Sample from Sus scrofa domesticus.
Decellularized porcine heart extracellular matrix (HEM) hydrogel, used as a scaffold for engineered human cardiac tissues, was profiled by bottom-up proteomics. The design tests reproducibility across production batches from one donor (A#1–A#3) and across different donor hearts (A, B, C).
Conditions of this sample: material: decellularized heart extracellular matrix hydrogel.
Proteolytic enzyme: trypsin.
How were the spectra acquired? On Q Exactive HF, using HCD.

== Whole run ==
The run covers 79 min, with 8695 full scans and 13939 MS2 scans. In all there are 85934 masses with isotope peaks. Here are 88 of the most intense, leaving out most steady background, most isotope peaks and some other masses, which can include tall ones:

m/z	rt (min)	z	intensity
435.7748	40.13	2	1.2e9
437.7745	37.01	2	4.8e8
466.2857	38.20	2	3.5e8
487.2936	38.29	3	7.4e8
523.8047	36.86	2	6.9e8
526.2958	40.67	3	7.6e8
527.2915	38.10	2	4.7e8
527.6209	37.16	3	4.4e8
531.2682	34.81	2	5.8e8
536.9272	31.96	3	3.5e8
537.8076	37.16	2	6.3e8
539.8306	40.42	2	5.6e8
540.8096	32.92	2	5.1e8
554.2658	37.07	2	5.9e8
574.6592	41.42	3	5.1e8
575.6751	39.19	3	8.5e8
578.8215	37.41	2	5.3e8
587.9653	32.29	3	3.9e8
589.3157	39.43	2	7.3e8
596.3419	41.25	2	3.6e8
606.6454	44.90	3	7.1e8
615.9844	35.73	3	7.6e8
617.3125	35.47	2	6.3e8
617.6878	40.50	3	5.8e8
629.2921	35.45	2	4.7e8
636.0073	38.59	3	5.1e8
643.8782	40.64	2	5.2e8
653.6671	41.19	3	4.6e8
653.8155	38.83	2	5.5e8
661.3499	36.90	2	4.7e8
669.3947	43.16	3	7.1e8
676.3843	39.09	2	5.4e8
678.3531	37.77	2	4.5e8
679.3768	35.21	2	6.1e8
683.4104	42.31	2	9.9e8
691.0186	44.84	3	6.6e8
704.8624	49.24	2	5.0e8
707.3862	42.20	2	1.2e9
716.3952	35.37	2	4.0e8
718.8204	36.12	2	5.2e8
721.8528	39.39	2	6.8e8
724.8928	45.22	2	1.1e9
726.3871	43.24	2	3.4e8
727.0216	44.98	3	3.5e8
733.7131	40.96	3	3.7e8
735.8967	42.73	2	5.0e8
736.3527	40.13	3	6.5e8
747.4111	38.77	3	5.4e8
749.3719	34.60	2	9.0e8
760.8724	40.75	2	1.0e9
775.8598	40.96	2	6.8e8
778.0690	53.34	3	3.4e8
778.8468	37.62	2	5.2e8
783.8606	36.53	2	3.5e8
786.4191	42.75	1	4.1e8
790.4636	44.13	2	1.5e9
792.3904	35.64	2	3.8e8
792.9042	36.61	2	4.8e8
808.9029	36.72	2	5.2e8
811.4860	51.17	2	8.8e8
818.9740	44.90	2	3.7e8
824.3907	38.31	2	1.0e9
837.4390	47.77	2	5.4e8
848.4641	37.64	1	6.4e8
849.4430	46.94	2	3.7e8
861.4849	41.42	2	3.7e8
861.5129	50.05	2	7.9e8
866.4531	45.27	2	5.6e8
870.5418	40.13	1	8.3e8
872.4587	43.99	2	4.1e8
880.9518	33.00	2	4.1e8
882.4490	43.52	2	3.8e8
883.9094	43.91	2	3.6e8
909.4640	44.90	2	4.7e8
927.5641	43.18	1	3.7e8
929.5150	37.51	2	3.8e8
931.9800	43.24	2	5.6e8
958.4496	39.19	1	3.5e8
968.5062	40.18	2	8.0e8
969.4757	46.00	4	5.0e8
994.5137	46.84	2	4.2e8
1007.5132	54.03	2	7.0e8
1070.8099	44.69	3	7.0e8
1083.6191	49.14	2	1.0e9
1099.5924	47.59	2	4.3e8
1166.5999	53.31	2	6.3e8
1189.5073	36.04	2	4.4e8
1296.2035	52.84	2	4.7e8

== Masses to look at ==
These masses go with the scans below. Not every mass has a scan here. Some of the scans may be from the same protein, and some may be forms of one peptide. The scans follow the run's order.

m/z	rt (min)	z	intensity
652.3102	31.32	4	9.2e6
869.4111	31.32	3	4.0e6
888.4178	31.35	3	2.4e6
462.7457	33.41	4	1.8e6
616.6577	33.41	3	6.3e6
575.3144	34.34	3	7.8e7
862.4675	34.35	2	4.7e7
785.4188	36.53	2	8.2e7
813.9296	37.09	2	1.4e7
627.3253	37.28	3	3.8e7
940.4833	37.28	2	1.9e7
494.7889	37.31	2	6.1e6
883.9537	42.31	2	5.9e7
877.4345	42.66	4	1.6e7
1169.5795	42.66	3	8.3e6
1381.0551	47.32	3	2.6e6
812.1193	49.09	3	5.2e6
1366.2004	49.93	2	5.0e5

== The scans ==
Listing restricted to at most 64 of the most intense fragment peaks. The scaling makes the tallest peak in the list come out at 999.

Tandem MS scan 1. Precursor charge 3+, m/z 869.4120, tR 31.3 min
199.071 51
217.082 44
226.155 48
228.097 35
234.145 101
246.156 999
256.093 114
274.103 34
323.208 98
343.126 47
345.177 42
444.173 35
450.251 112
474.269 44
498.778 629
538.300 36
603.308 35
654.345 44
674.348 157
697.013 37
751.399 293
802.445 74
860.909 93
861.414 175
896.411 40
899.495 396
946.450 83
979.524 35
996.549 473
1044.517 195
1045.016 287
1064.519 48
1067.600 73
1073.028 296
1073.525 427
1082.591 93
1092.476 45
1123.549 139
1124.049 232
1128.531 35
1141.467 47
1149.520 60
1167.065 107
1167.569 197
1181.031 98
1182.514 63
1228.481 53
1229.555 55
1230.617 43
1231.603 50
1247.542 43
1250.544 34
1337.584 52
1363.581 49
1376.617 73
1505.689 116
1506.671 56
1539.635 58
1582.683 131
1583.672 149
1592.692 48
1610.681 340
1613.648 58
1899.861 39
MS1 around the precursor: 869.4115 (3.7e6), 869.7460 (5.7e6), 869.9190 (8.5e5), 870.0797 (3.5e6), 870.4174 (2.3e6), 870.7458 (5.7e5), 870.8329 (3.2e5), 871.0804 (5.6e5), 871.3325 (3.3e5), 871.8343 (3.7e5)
Plausible peptides: {"GSESTGPVTC(cam)RDEYAPPKAELDAR": 0.99}
Protein: Titin (A0A8D0P1X1)
Labelled peaks: 246.156 is y2, 498.778 is y9^2, 996.549 is y9, 1073.525 is y19^2 iso1, 899.495 is y8, 1610.681 is b15, 1073.028 is y19^2, 1045.016 is y18^2 iso1, 1124.049 is y20^2 iso1, 1167.569 is y21^2 iso1, 1044.517 is y18^2, 674.348 is y6, 1583.672 is a15 iso1, 1123.549 is y20^2, 1582.683 is a15, 256.093 is b3-H2O, 450.251 is y8^2, 1167.065 is y21^2, 1181.031 is b22^2, 323.208 is internal PPK, 946.450 is y16^2, 802.445 is y7, 1067.600 is y10, 1539.635 is b14, 199.071 is internal SE-H2O, 1231.603 is y22^2, 226.155 is internal PK, 1064.519 is y19-NH3^2, 343.126 is b4-H2O, 654.345 is internal PKAELD, 474.269 is y4, 217.082 is internal SE, 1247.542 is b12, 979.524 is y9-NH3, 444.173 is b5-H2O, 603.308 is y5, 274.103 is b3

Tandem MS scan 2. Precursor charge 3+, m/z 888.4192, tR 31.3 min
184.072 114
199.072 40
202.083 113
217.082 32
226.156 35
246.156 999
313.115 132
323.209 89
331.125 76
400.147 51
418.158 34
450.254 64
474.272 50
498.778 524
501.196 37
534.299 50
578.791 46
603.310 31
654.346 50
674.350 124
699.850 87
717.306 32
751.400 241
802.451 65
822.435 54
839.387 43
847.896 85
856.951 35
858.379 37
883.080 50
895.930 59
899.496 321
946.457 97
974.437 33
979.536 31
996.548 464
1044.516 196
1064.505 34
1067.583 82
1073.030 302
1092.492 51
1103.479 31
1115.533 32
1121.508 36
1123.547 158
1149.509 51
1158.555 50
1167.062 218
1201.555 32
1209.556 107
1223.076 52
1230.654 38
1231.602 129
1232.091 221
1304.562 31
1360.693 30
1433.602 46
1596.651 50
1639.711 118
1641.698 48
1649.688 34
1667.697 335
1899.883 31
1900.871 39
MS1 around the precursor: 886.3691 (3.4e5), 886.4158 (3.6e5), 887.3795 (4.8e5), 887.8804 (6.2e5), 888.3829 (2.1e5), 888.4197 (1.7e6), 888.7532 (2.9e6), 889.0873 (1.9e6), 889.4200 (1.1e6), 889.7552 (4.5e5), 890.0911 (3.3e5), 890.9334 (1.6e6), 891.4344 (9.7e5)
Compared with scan 1, the neutral mass is about 57.02 Da heavier. Shared peaks include scan 1's y9^2, y10, y16^2, y18^2, y19^2, y20^2, y21^2 and y22^2. Shifted by that mass, divided by the ion's charge: that scan's b3 to 331.125, b12 to 1304.562, b14 to 1596.651, b15 to 1667.697, b22^2 to 1209.556.
Plausible peptides: {"(cam)-GSESTGPVTC(cam)RDEYAPPKAELDAR": 0.65}
Protein: Titin (A0A8D0P1X1), if the peptide is right
Labelled peaks: 246.156 is y2, 498.778 is y9^2, 996.548 is y9, 1667.697 is b15, 899.496 is y8, 1073.030 is y19^2, 1167.062 is y21^2, 1044.516 is y18^2, 1123.547 is y20^2, 313.115 is b3-H2O, 1231.602 is y22^2, 674.350 is y6, 1639.711 is a15, 184.072 is b2-H2O, 202.083 is b2, 1209.556 is b22^2, 946.457 is y16^2, 323.209 is internal PPK, 1067.583 is y10, 331.125 is b3, 802.451 is y7, 450.254 is y8^2, 895.930 is y15^2, 1223.076 is y22-NH3^2, 400.147 is b4-H2O, 474.272 is y4, 654.346 is internal PKAELD, 1596.651 is b14, 1158.555 is y21-NH3^2, 534.299 is y10^2, 1433.602 is b13, 199.072 is internal SE-H2O, 1230.654 is y11, 501.196 is b5-H2O, 226.156 is internal PK, 1064.505 is y19-NH3^2, 1649.688 is b15-H2O, 418.158 is b4, 217.082 is internal SE, 717.306 is b13^2, 1304.562 is b12, 603.310 is y5, 979.536 is y9-NH3

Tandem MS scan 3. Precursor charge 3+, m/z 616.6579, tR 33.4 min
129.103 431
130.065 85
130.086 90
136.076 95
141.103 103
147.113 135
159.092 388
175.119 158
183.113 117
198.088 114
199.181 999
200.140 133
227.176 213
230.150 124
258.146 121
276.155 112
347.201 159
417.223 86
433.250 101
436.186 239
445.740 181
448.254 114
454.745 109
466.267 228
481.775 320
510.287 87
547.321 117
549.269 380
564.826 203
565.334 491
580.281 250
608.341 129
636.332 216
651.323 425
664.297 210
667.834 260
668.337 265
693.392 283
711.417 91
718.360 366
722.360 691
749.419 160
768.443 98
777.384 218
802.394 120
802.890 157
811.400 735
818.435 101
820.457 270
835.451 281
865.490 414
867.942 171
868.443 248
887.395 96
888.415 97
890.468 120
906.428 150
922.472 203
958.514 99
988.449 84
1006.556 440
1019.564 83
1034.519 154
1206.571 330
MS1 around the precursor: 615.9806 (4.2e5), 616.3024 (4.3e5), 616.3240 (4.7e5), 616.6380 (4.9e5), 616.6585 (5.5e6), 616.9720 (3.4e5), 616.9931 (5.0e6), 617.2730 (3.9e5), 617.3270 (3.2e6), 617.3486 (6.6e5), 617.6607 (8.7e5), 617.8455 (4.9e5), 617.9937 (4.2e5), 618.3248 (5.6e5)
Plausible peptides: {"IIWTKGDKELDLC(cam)EK": 0.99}
Protein: Titin (A0A8D0P1X1)
Labelled peaks: 199.181 is a2, 811.400 is y13^2, 129.103 is y1-H2O, 159.092 is Imm-W, 549.269 is y4, 718.360 is y12^2, 1206.571 is y10, 668.337 is y11^2 iso1, 667.834 is y11^2, 868.443 is y14^2 iso1, 436.186 is y3, 777.384 is y6, 227.176 is b2, 664.297 is y5, 867.942 is y14^2, 802.890 is y13-NH3^2, 1034.519 is y8, 906.428 is y7, 147.113 is y1, 258.146 is y2-H2O, 802.394 is y13-H2O^2, 276.155 is y2, 888.415 is y7-H2O, 130.086 is y1-NH3

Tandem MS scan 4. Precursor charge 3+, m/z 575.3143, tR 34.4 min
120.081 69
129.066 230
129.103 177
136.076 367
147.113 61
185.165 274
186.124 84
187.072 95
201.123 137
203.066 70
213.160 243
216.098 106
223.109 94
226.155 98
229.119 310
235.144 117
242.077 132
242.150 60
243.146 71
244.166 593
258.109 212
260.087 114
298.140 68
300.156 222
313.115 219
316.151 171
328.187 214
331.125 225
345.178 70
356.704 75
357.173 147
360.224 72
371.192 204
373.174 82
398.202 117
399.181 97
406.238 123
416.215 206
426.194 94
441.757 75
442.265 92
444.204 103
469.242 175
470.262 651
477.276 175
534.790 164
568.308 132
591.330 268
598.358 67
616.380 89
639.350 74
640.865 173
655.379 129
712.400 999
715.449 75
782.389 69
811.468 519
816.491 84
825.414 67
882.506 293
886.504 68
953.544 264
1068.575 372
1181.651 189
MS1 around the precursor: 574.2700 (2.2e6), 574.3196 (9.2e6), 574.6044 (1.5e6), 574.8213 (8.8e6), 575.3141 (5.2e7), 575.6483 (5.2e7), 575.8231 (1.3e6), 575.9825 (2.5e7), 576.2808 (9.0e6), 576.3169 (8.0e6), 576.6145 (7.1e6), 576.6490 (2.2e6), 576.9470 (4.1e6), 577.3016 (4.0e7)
Plausible peptides: {"AGSDLVLDAAVGGKPEPK": 0.99}
Protein: Titin (A0A8D0P1X1)
Labelled peaks: 712.400 is y7, 470.262 is y4, 244.166 is y2, 811.468 is y8, 1068.575 is y11, 229.119 is internal DL, 882.506 is y9, 185.165 is internal LV-CO, 591.330 is y12^2, 953.544 is y10, 213.160 is internal LV, 129.066 is b2, 331.125 is b4, 300.156 is internal LDA, 313.115 is b4-H2O, 328.187 is internal DLV, 258.109 is internal DAA, 371.192 is internal LDAA, 1181.651 is y12, 129.103 is y1-H2O, 477.276 is y10^2, 640.865 is y13^2, 316.151 is internal SDL, 534.790 is y11^2, 201.123 is internal DL-CO, 242.077 is internal GSD-H2O, 655.379 is y6, 406.238 is y8^2, 260.087 is internal GSD, 216.098 is b3, 226.155 is y2-H2O, 187.072 is internal DA, 186.124 is internal GK, 373.174 is internal GSDL, 356.704 is y7^2, 441.757 is y9^2, 243.146 is internal GGK, 203.066 is internal SD, 298.140 is internal SDL-H2O, 598.358 is y5, 147.113 is y1, 242.150 is internal AAV

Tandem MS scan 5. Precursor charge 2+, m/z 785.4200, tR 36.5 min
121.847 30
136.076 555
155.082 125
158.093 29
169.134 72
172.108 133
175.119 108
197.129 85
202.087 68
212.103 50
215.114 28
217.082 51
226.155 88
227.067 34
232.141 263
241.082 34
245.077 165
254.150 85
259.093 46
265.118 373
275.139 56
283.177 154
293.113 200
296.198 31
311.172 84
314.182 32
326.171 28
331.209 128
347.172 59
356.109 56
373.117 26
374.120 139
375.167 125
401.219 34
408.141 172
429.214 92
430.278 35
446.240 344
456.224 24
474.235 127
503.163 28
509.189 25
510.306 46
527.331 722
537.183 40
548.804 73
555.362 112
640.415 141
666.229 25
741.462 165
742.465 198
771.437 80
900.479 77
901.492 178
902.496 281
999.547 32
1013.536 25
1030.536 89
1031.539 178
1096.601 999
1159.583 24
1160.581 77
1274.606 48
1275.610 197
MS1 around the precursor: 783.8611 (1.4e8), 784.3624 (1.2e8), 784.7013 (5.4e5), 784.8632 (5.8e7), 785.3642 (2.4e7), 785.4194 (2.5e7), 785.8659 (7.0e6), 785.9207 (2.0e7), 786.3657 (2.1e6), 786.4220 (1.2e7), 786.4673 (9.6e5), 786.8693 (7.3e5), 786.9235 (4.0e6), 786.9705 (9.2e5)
Plausible peptides: {"YGPGVPVESEPIVAR": 0.99}
Protein: Titin (A0A8D0P1X1)
Labelled peaks: 1096.601 is y10, 136.076 is Imm-Y, 446.240 is a5, 474.235 is b5, 375.167 is b4, 555.362 is y5, 175.119 is y1, 254.150 is internal PGV, 311.172 is internal GPGV, 771.437 is y7, 900.479 is y8, 548.804 is y10^2, 347.172 is a4, 212.103 is internal GPG, 999.547 is y9, 296.198 is internal VPV, 158.093 is y1-NH3, 326.171 is internal PVE, 456.224 is b5-H2O
Looks chimeric with: YEDEEC(cam)TLPVVGR, 2+, precursor 783.86. Ions: 232.141 is y2, 293.113 is b2, 331.209 is y3, 408.141 is b3, 430.278 is y4, 527.331 is y5, 537.183 is b4, 640.415 is y6, 666.229 is b5, 741.462 is y7, 901.492 is y8, 1030.536 is y9, 1159.583 is y10, 1274.606 is y11

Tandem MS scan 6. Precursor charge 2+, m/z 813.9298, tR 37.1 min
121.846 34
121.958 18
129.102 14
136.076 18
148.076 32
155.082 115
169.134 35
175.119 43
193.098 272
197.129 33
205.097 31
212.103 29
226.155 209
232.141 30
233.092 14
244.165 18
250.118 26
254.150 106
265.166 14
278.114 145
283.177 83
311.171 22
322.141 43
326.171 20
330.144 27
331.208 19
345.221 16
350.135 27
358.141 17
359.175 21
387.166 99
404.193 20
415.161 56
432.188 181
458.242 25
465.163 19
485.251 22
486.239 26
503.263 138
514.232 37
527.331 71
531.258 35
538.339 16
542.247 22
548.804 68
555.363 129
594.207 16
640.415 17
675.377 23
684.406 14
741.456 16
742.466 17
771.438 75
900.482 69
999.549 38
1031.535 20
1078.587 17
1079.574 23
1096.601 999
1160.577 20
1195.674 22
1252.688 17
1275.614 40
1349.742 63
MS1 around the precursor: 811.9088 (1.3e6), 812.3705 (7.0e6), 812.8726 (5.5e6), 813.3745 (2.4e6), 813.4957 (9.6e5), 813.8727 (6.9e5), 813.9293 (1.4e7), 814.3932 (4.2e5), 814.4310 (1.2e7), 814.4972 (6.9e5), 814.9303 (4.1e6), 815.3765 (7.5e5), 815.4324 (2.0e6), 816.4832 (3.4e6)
Compared with scan 5, this peptide measures about 57.02 Da heavier. Recurring here: that scan's y1, y5, y7, y8, y9, y10 and y10^2. Shifted by that mass: that scan's b4 to 432.188, b5 to 531.258.
Plausible peptides: {"(cam)-YGPGVPVESEPIVAR": 0.65}
Protein: Titin (A0A8D0P1X1), if the peptide is right
Labelled peaks: 1096.601 is y10, 193.098 is a1, 432.188 is b4, 278.114 is b2, 503.263 is a5, 555.363 is y5, 155.082 is internal GP, 254.150 is internal PGV, 771.438 is y7, 900.482 is y8, 548.804 is y10^2, 1349.742 is y13, 175.119 is y1, 999.549 is y9, 169.134 is internal VP-CO, 531.258 is b5, 197.129 is internal VP, 212.103 is internal GPG, 250.118 is a2, 1079.574 is y10-NH3, 675.377 is y13^2, 542.247 is internal PVESE, 1195.674 is y11, 311.171 is internal GPGV, 404.193 is a4, 326.171 is internal PVE, 136.076 is Imm-Y, 1078.587 is y10-H2O, 1252.688 is y12, 538.339 is y5-NH3, 345.221 is y3, 684.406 is y6

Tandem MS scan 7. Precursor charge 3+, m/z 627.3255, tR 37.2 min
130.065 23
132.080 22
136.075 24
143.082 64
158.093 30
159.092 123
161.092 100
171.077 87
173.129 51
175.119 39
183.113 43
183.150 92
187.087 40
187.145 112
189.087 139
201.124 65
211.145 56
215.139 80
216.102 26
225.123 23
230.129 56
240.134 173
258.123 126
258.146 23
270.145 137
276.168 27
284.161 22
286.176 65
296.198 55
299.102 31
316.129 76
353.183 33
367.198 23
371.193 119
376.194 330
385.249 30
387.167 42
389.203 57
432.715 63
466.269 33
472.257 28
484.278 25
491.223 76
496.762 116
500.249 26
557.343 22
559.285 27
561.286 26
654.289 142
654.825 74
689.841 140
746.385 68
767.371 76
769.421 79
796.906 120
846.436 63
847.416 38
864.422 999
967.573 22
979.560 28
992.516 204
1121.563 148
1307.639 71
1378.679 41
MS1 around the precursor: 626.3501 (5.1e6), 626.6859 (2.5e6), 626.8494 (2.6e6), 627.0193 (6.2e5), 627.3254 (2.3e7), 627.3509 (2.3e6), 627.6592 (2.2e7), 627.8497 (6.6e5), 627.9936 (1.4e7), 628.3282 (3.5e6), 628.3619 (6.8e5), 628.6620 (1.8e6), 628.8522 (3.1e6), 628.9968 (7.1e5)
Plausible peptides: {"STVTLAWEKPLYDGGSR": 0.99}
Protein: Titin (A0A8D0P1X1)
Labelled peaks: 864.422 is y8, 376.194 is y4, 992.516 is y9, 240.134 is internal EK-H2O, 1121.563 is y10, 654.289 is y6, 689.841 is y12^2, 189.087 is b2, 270.145 is b3-H2O, 258.123 is internal AW, 159.092 is Imm-W, 796.906 is y14^2, 371.193 is b4-H2O, 496.762 is y9^2, 187.145 is internal TL-CO, 161.092 is a2, 183.150 is internal PL-CO, 171.077 is b2-H2O, 215.139 is internal TL, 491.223 is y5, 767.371 is y7, 316.129 is internal WE, 1307.639 is y11, 746.385 is y13^2, 286.176 is internal TLA, 201.124 is internal TV, 432.715 is y8^2, 846.436 is y15^2, 389.203 is b4, 211.145 is internal PL, 230.129 is internal AW-CO, 173.129 is internal TV-CO, 183.113 is internal TV-H2O, 387.167 is internal AWE, 1378.679 is y12, 175.119 is y1, 158.093 is y1-NH3, 472.257 is internal TLAW, 500.249 is internal LAWE, 561.286 is y10^2, 484.278 is b5-H2O, 136.075 is Imm-Y, 258.146 is internal EK

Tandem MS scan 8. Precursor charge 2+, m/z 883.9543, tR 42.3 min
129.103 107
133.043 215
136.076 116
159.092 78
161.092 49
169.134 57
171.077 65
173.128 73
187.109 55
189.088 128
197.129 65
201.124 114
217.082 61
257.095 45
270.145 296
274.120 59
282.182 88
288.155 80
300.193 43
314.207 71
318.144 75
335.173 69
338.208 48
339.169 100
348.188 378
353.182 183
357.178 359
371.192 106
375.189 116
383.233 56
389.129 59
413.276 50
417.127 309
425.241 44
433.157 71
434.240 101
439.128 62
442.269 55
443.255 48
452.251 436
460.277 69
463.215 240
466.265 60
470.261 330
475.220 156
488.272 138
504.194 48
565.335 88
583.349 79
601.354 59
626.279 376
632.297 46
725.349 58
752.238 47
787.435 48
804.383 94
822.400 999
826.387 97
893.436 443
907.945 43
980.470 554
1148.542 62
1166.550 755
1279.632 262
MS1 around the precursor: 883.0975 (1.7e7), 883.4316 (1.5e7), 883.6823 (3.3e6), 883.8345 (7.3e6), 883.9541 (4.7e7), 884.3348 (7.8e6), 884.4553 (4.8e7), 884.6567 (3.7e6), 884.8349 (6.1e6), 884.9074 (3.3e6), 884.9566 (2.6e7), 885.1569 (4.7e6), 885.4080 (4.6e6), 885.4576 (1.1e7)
Plausible peptides: {"STVSLIWSAPVYDGGSK": 0.99}
Protein: Titin (A0A8D0P1X1)
Labelled peaks: 822.400 is y8, 1166.550 is y11, 980.470 is y10, 893.436 is y9, 348.188 is y4, 626.279 is y6, 357.178 is b4-H2O, 470.261 is b5-H2O, 270.145 is b3-H2O, 1279.632 is y12, 463.215 is y5, 475.220 is internal PVYD, 488.272 is b5, 189.088 is b2, 375.189 is b4, 136.076 is Imm-Y, 201.124 is internal TV, 129.103 is y1-H2O, 804.383 is y8-H2O, 282.182 is internal VSL-H2O, 288.155 is b3, 583.349 is b6-H2O, 159.092 is Imm-W, 173.128 is internal TV-CO, 314.207 is internal SLI, 460.277 is a5, 197.129 is internal PV, 171.077 is b2-H2O, 1148.542 is y11-H2O, 601.354 is b6, 274.120 is internal WS, 725.349 is y7, 169.134 is internal PV-CO, 187.109 is internal VS, 413.276 is internal VSLI, 161.092 is a2, 787.435 is b7, 300.193 is internal VSL

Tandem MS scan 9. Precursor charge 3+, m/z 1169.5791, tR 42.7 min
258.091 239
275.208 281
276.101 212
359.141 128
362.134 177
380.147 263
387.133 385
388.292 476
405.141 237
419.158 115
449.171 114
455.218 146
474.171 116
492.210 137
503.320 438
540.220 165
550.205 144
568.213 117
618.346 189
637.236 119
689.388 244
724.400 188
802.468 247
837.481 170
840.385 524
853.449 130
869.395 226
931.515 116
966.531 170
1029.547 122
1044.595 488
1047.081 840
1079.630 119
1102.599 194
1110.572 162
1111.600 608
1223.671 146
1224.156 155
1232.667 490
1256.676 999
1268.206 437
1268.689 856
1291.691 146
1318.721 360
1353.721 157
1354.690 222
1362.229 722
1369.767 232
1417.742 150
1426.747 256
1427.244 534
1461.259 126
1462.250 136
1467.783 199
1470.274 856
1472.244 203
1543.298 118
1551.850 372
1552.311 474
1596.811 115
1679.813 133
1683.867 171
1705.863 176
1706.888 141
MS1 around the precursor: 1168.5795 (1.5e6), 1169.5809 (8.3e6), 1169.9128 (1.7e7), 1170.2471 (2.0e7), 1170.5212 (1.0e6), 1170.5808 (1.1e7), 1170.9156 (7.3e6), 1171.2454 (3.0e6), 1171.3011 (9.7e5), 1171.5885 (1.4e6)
Plausible peptides: {"GMSEYSESTAEIEPVERLEIPDLELADDLKK": 0.99}
Protein: Titin (A0A8D0P1X1)
Labelled peaks: 1256.676 is y11, 1470.274 is y26^2, 1047.081 is y18^2, 1362.229 is y24^2, 1111.600 is y19^2, 1427.244 is y25^2 iso1, 1232.667 is y21^2, 1044.595 is y9, 388.292 is y3, 503.320 is y4, 387.133 is b4-H2O, 1318.721 is y23^2, 275.208 is y2, 380.147 is internal SEY, 1426.747 is y25^2, 802.468 is y7, 689.388 is y6, 258.091 is b3-H2O, 405.141 is b4, 1369.767 is y12, 276.101 is b3, 1102.599 is y19-H2O^2, 618.346 is y5, 724.400 is internal PVERLE, 362.134 is internal SEY-H2O, 1353.721 is y24-NH3^2, 1224.156 is y21-NH3^2, 1417.742 is y25-H2O^2, 455.218 is internal EPVE, 1223.671 is y21-H2O^2, 550.205 is b5-H2O, 1461.259 is y26-H2O^2, 637.236 is b6-H2O, 1543.298 is y27-NH3^2, 568.213 is b5, 931.515 is y8

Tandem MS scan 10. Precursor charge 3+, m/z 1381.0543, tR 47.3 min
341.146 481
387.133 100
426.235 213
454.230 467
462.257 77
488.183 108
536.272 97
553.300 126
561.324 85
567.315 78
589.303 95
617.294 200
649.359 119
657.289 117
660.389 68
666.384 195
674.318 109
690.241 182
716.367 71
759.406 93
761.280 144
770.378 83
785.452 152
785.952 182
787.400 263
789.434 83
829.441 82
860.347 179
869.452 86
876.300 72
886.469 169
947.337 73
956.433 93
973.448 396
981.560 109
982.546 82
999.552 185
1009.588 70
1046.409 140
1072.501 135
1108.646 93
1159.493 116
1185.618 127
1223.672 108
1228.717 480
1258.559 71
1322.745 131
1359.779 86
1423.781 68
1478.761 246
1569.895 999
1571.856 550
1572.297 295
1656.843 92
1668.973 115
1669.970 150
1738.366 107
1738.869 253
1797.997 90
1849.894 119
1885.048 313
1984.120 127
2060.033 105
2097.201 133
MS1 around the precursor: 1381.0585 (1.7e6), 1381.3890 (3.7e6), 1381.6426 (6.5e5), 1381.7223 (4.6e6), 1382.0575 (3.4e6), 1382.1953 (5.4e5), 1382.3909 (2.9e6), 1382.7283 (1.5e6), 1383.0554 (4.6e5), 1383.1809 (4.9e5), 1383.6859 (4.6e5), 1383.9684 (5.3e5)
Plausible peptides: {"VLPENIYGIGEPC(cam)ETSDAVLVSEVPLMPTKLEVVDVTK": 0.90}
Protein: Titin (A0A8D0P1X1)
Labelled peaks: 1569.895 is y14, 341.146 is internal PEN, 1228.717 is y11, 454.230 is internal LPEN, 1885.048 is y17, 1738.869 is y32^2 iso1, 1478.761 is y27^2, 617.294 is internal PENIY, 666.384 is b6, 999.552 is b9, 690.241 is internal PC(cam)ETSD, 785.952 is y14^2 iso1, 886.469 is b8, 785.452 is y14^2, 1669.970 is y15 iso1, 2097.201 is y19, 1984.120 is y18, 1185.618 is b11, 553.300 is b5, 649.359 is b6-NH3, 1668.973 is y15, 674.318 is internal PENIYG, 488.183 is internal PC(cam)ET, 1738.366 is y32^2, 387.133 is internal EPC(cam), 536.272 is b5-NH3, 1656.843 is y31^2, 1797.997 is y16, 869.452 is b8-NH3, 1359.779 is y12, 561.324 is y5, 789.434 is y7, 829.441 is b7, 462.257 is y4, 660.389 is y6

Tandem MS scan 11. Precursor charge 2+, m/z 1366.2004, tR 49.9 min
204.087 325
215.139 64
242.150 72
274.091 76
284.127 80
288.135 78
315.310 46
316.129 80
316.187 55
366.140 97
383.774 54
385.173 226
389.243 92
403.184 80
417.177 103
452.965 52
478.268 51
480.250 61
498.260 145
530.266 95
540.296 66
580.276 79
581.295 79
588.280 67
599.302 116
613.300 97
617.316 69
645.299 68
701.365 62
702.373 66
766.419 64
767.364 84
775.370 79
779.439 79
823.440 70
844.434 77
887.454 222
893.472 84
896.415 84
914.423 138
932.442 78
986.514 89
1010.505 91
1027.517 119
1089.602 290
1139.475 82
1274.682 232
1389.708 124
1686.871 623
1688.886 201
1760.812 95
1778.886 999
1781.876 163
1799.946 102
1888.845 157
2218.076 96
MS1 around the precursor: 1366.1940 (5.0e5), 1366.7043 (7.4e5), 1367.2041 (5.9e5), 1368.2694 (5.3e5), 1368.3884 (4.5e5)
Plausible peptides: {"DSVTITWEIPTVDGGAPVNNYIIEK": 0.90}
Protein: Titin (A0A8D0P1X1)
Labelled peaks: 1686.871 is y16, 1089.602 is y9, 1274.682 is y12, 385.173 is b4-H2O, 498.260 is b5-H2O, 914.423 is b8-H2O, 1389.708 is y13, 1027.517 is b9-H2O, 599.302 is b6-H2O, 417.177 is internal TWE, 1799.946 is y17, 530.266 is internal ITWE, 389.243 is y3, 893.472 is y7, 284.127 is b3-H2O, 403.184 is b4, 779.439 is y6, 932.442 is b8, 617.316 is b6, 588.280 is internal PVNNY, 701.365 is internal PVNNYI, 316.187 is internal TIT

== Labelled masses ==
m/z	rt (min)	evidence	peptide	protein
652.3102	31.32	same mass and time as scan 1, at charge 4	GSESTGPVTC(cam)RDEYAPPKAELDAR	Titin (A0A8D0P1X1)
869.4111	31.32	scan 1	GSESTGPVTC(cam)RDEYAPPKAELDAR	Titin (A0A8D0P1X1)
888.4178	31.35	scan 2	(cam)-GSESTGPVTC(cam)RDEYAPPKAELDAR (uncertain)	Titin (A0A8D0P1X1), if the peptide is right
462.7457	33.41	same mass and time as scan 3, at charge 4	IIWTKGDKELDLC(cam)EK	Titin (A0A8D0P1X1)
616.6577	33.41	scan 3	IIWTKGDKELDLC(cam)EK	Titin (A0A8D0P1X1)
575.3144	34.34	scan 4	AGSDLVLDAAVGGKPEPK	Titin (A0A8D0P1X1)
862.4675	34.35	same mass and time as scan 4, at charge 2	AGSDLVLDAAVGGKPEPK	Titin (A0A8D0P1X1)
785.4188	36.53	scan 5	YGPGVPVESEPIVAR	Titin (A0A8D0P1X1)
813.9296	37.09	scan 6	(cam)-YGPGVPVESEPIVAR (uncertain)	Titin (A0A8D0P1X1), if the peptide is right
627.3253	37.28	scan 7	STVTLAWEKPLYDGGSR	Titin (A0A8D0P1X1)
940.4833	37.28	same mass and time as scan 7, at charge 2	STVTLAWEKPLYDGGSR	Titin (A0A8D0P1X1)
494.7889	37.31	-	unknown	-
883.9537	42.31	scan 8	STVSLIWSAPVYDGGSK	Titin (A0A8D0P1X1)
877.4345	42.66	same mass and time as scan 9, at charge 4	GMSEYSESTAEIEPVERLEIPDLELADDLKK	Titin (A0A8D0P1X1)
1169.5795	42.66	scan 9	GMSEYSESTAEIEPVERLEIPDLELADDLKK	Titin (A0A8D0P1X1)
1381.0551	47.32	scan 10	VLPENIYGIGEPC(cam)ETSDAVLVSEVPLMPTKLEVVDVTK	Titin (A0A8D0P1X1)
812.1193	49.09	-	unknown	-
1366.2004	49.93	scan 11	DSVTITWEIPTVDGGAPVNNYIIEK	Titin (A0A8D0P1X1)

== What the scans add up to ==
- Scans 1, 3, 4, 5, 7, 8, 9, 10 and 11: 9 peptides of Titin (A0A8D0P1X1). These scans cover residues 22561-22577, 22636-22659, 22669-22701, 22828-22842, 23032-23062, 23160-23184 and 23219-23273 of its 27034 residues. Scans 2 and 6 may belong here too.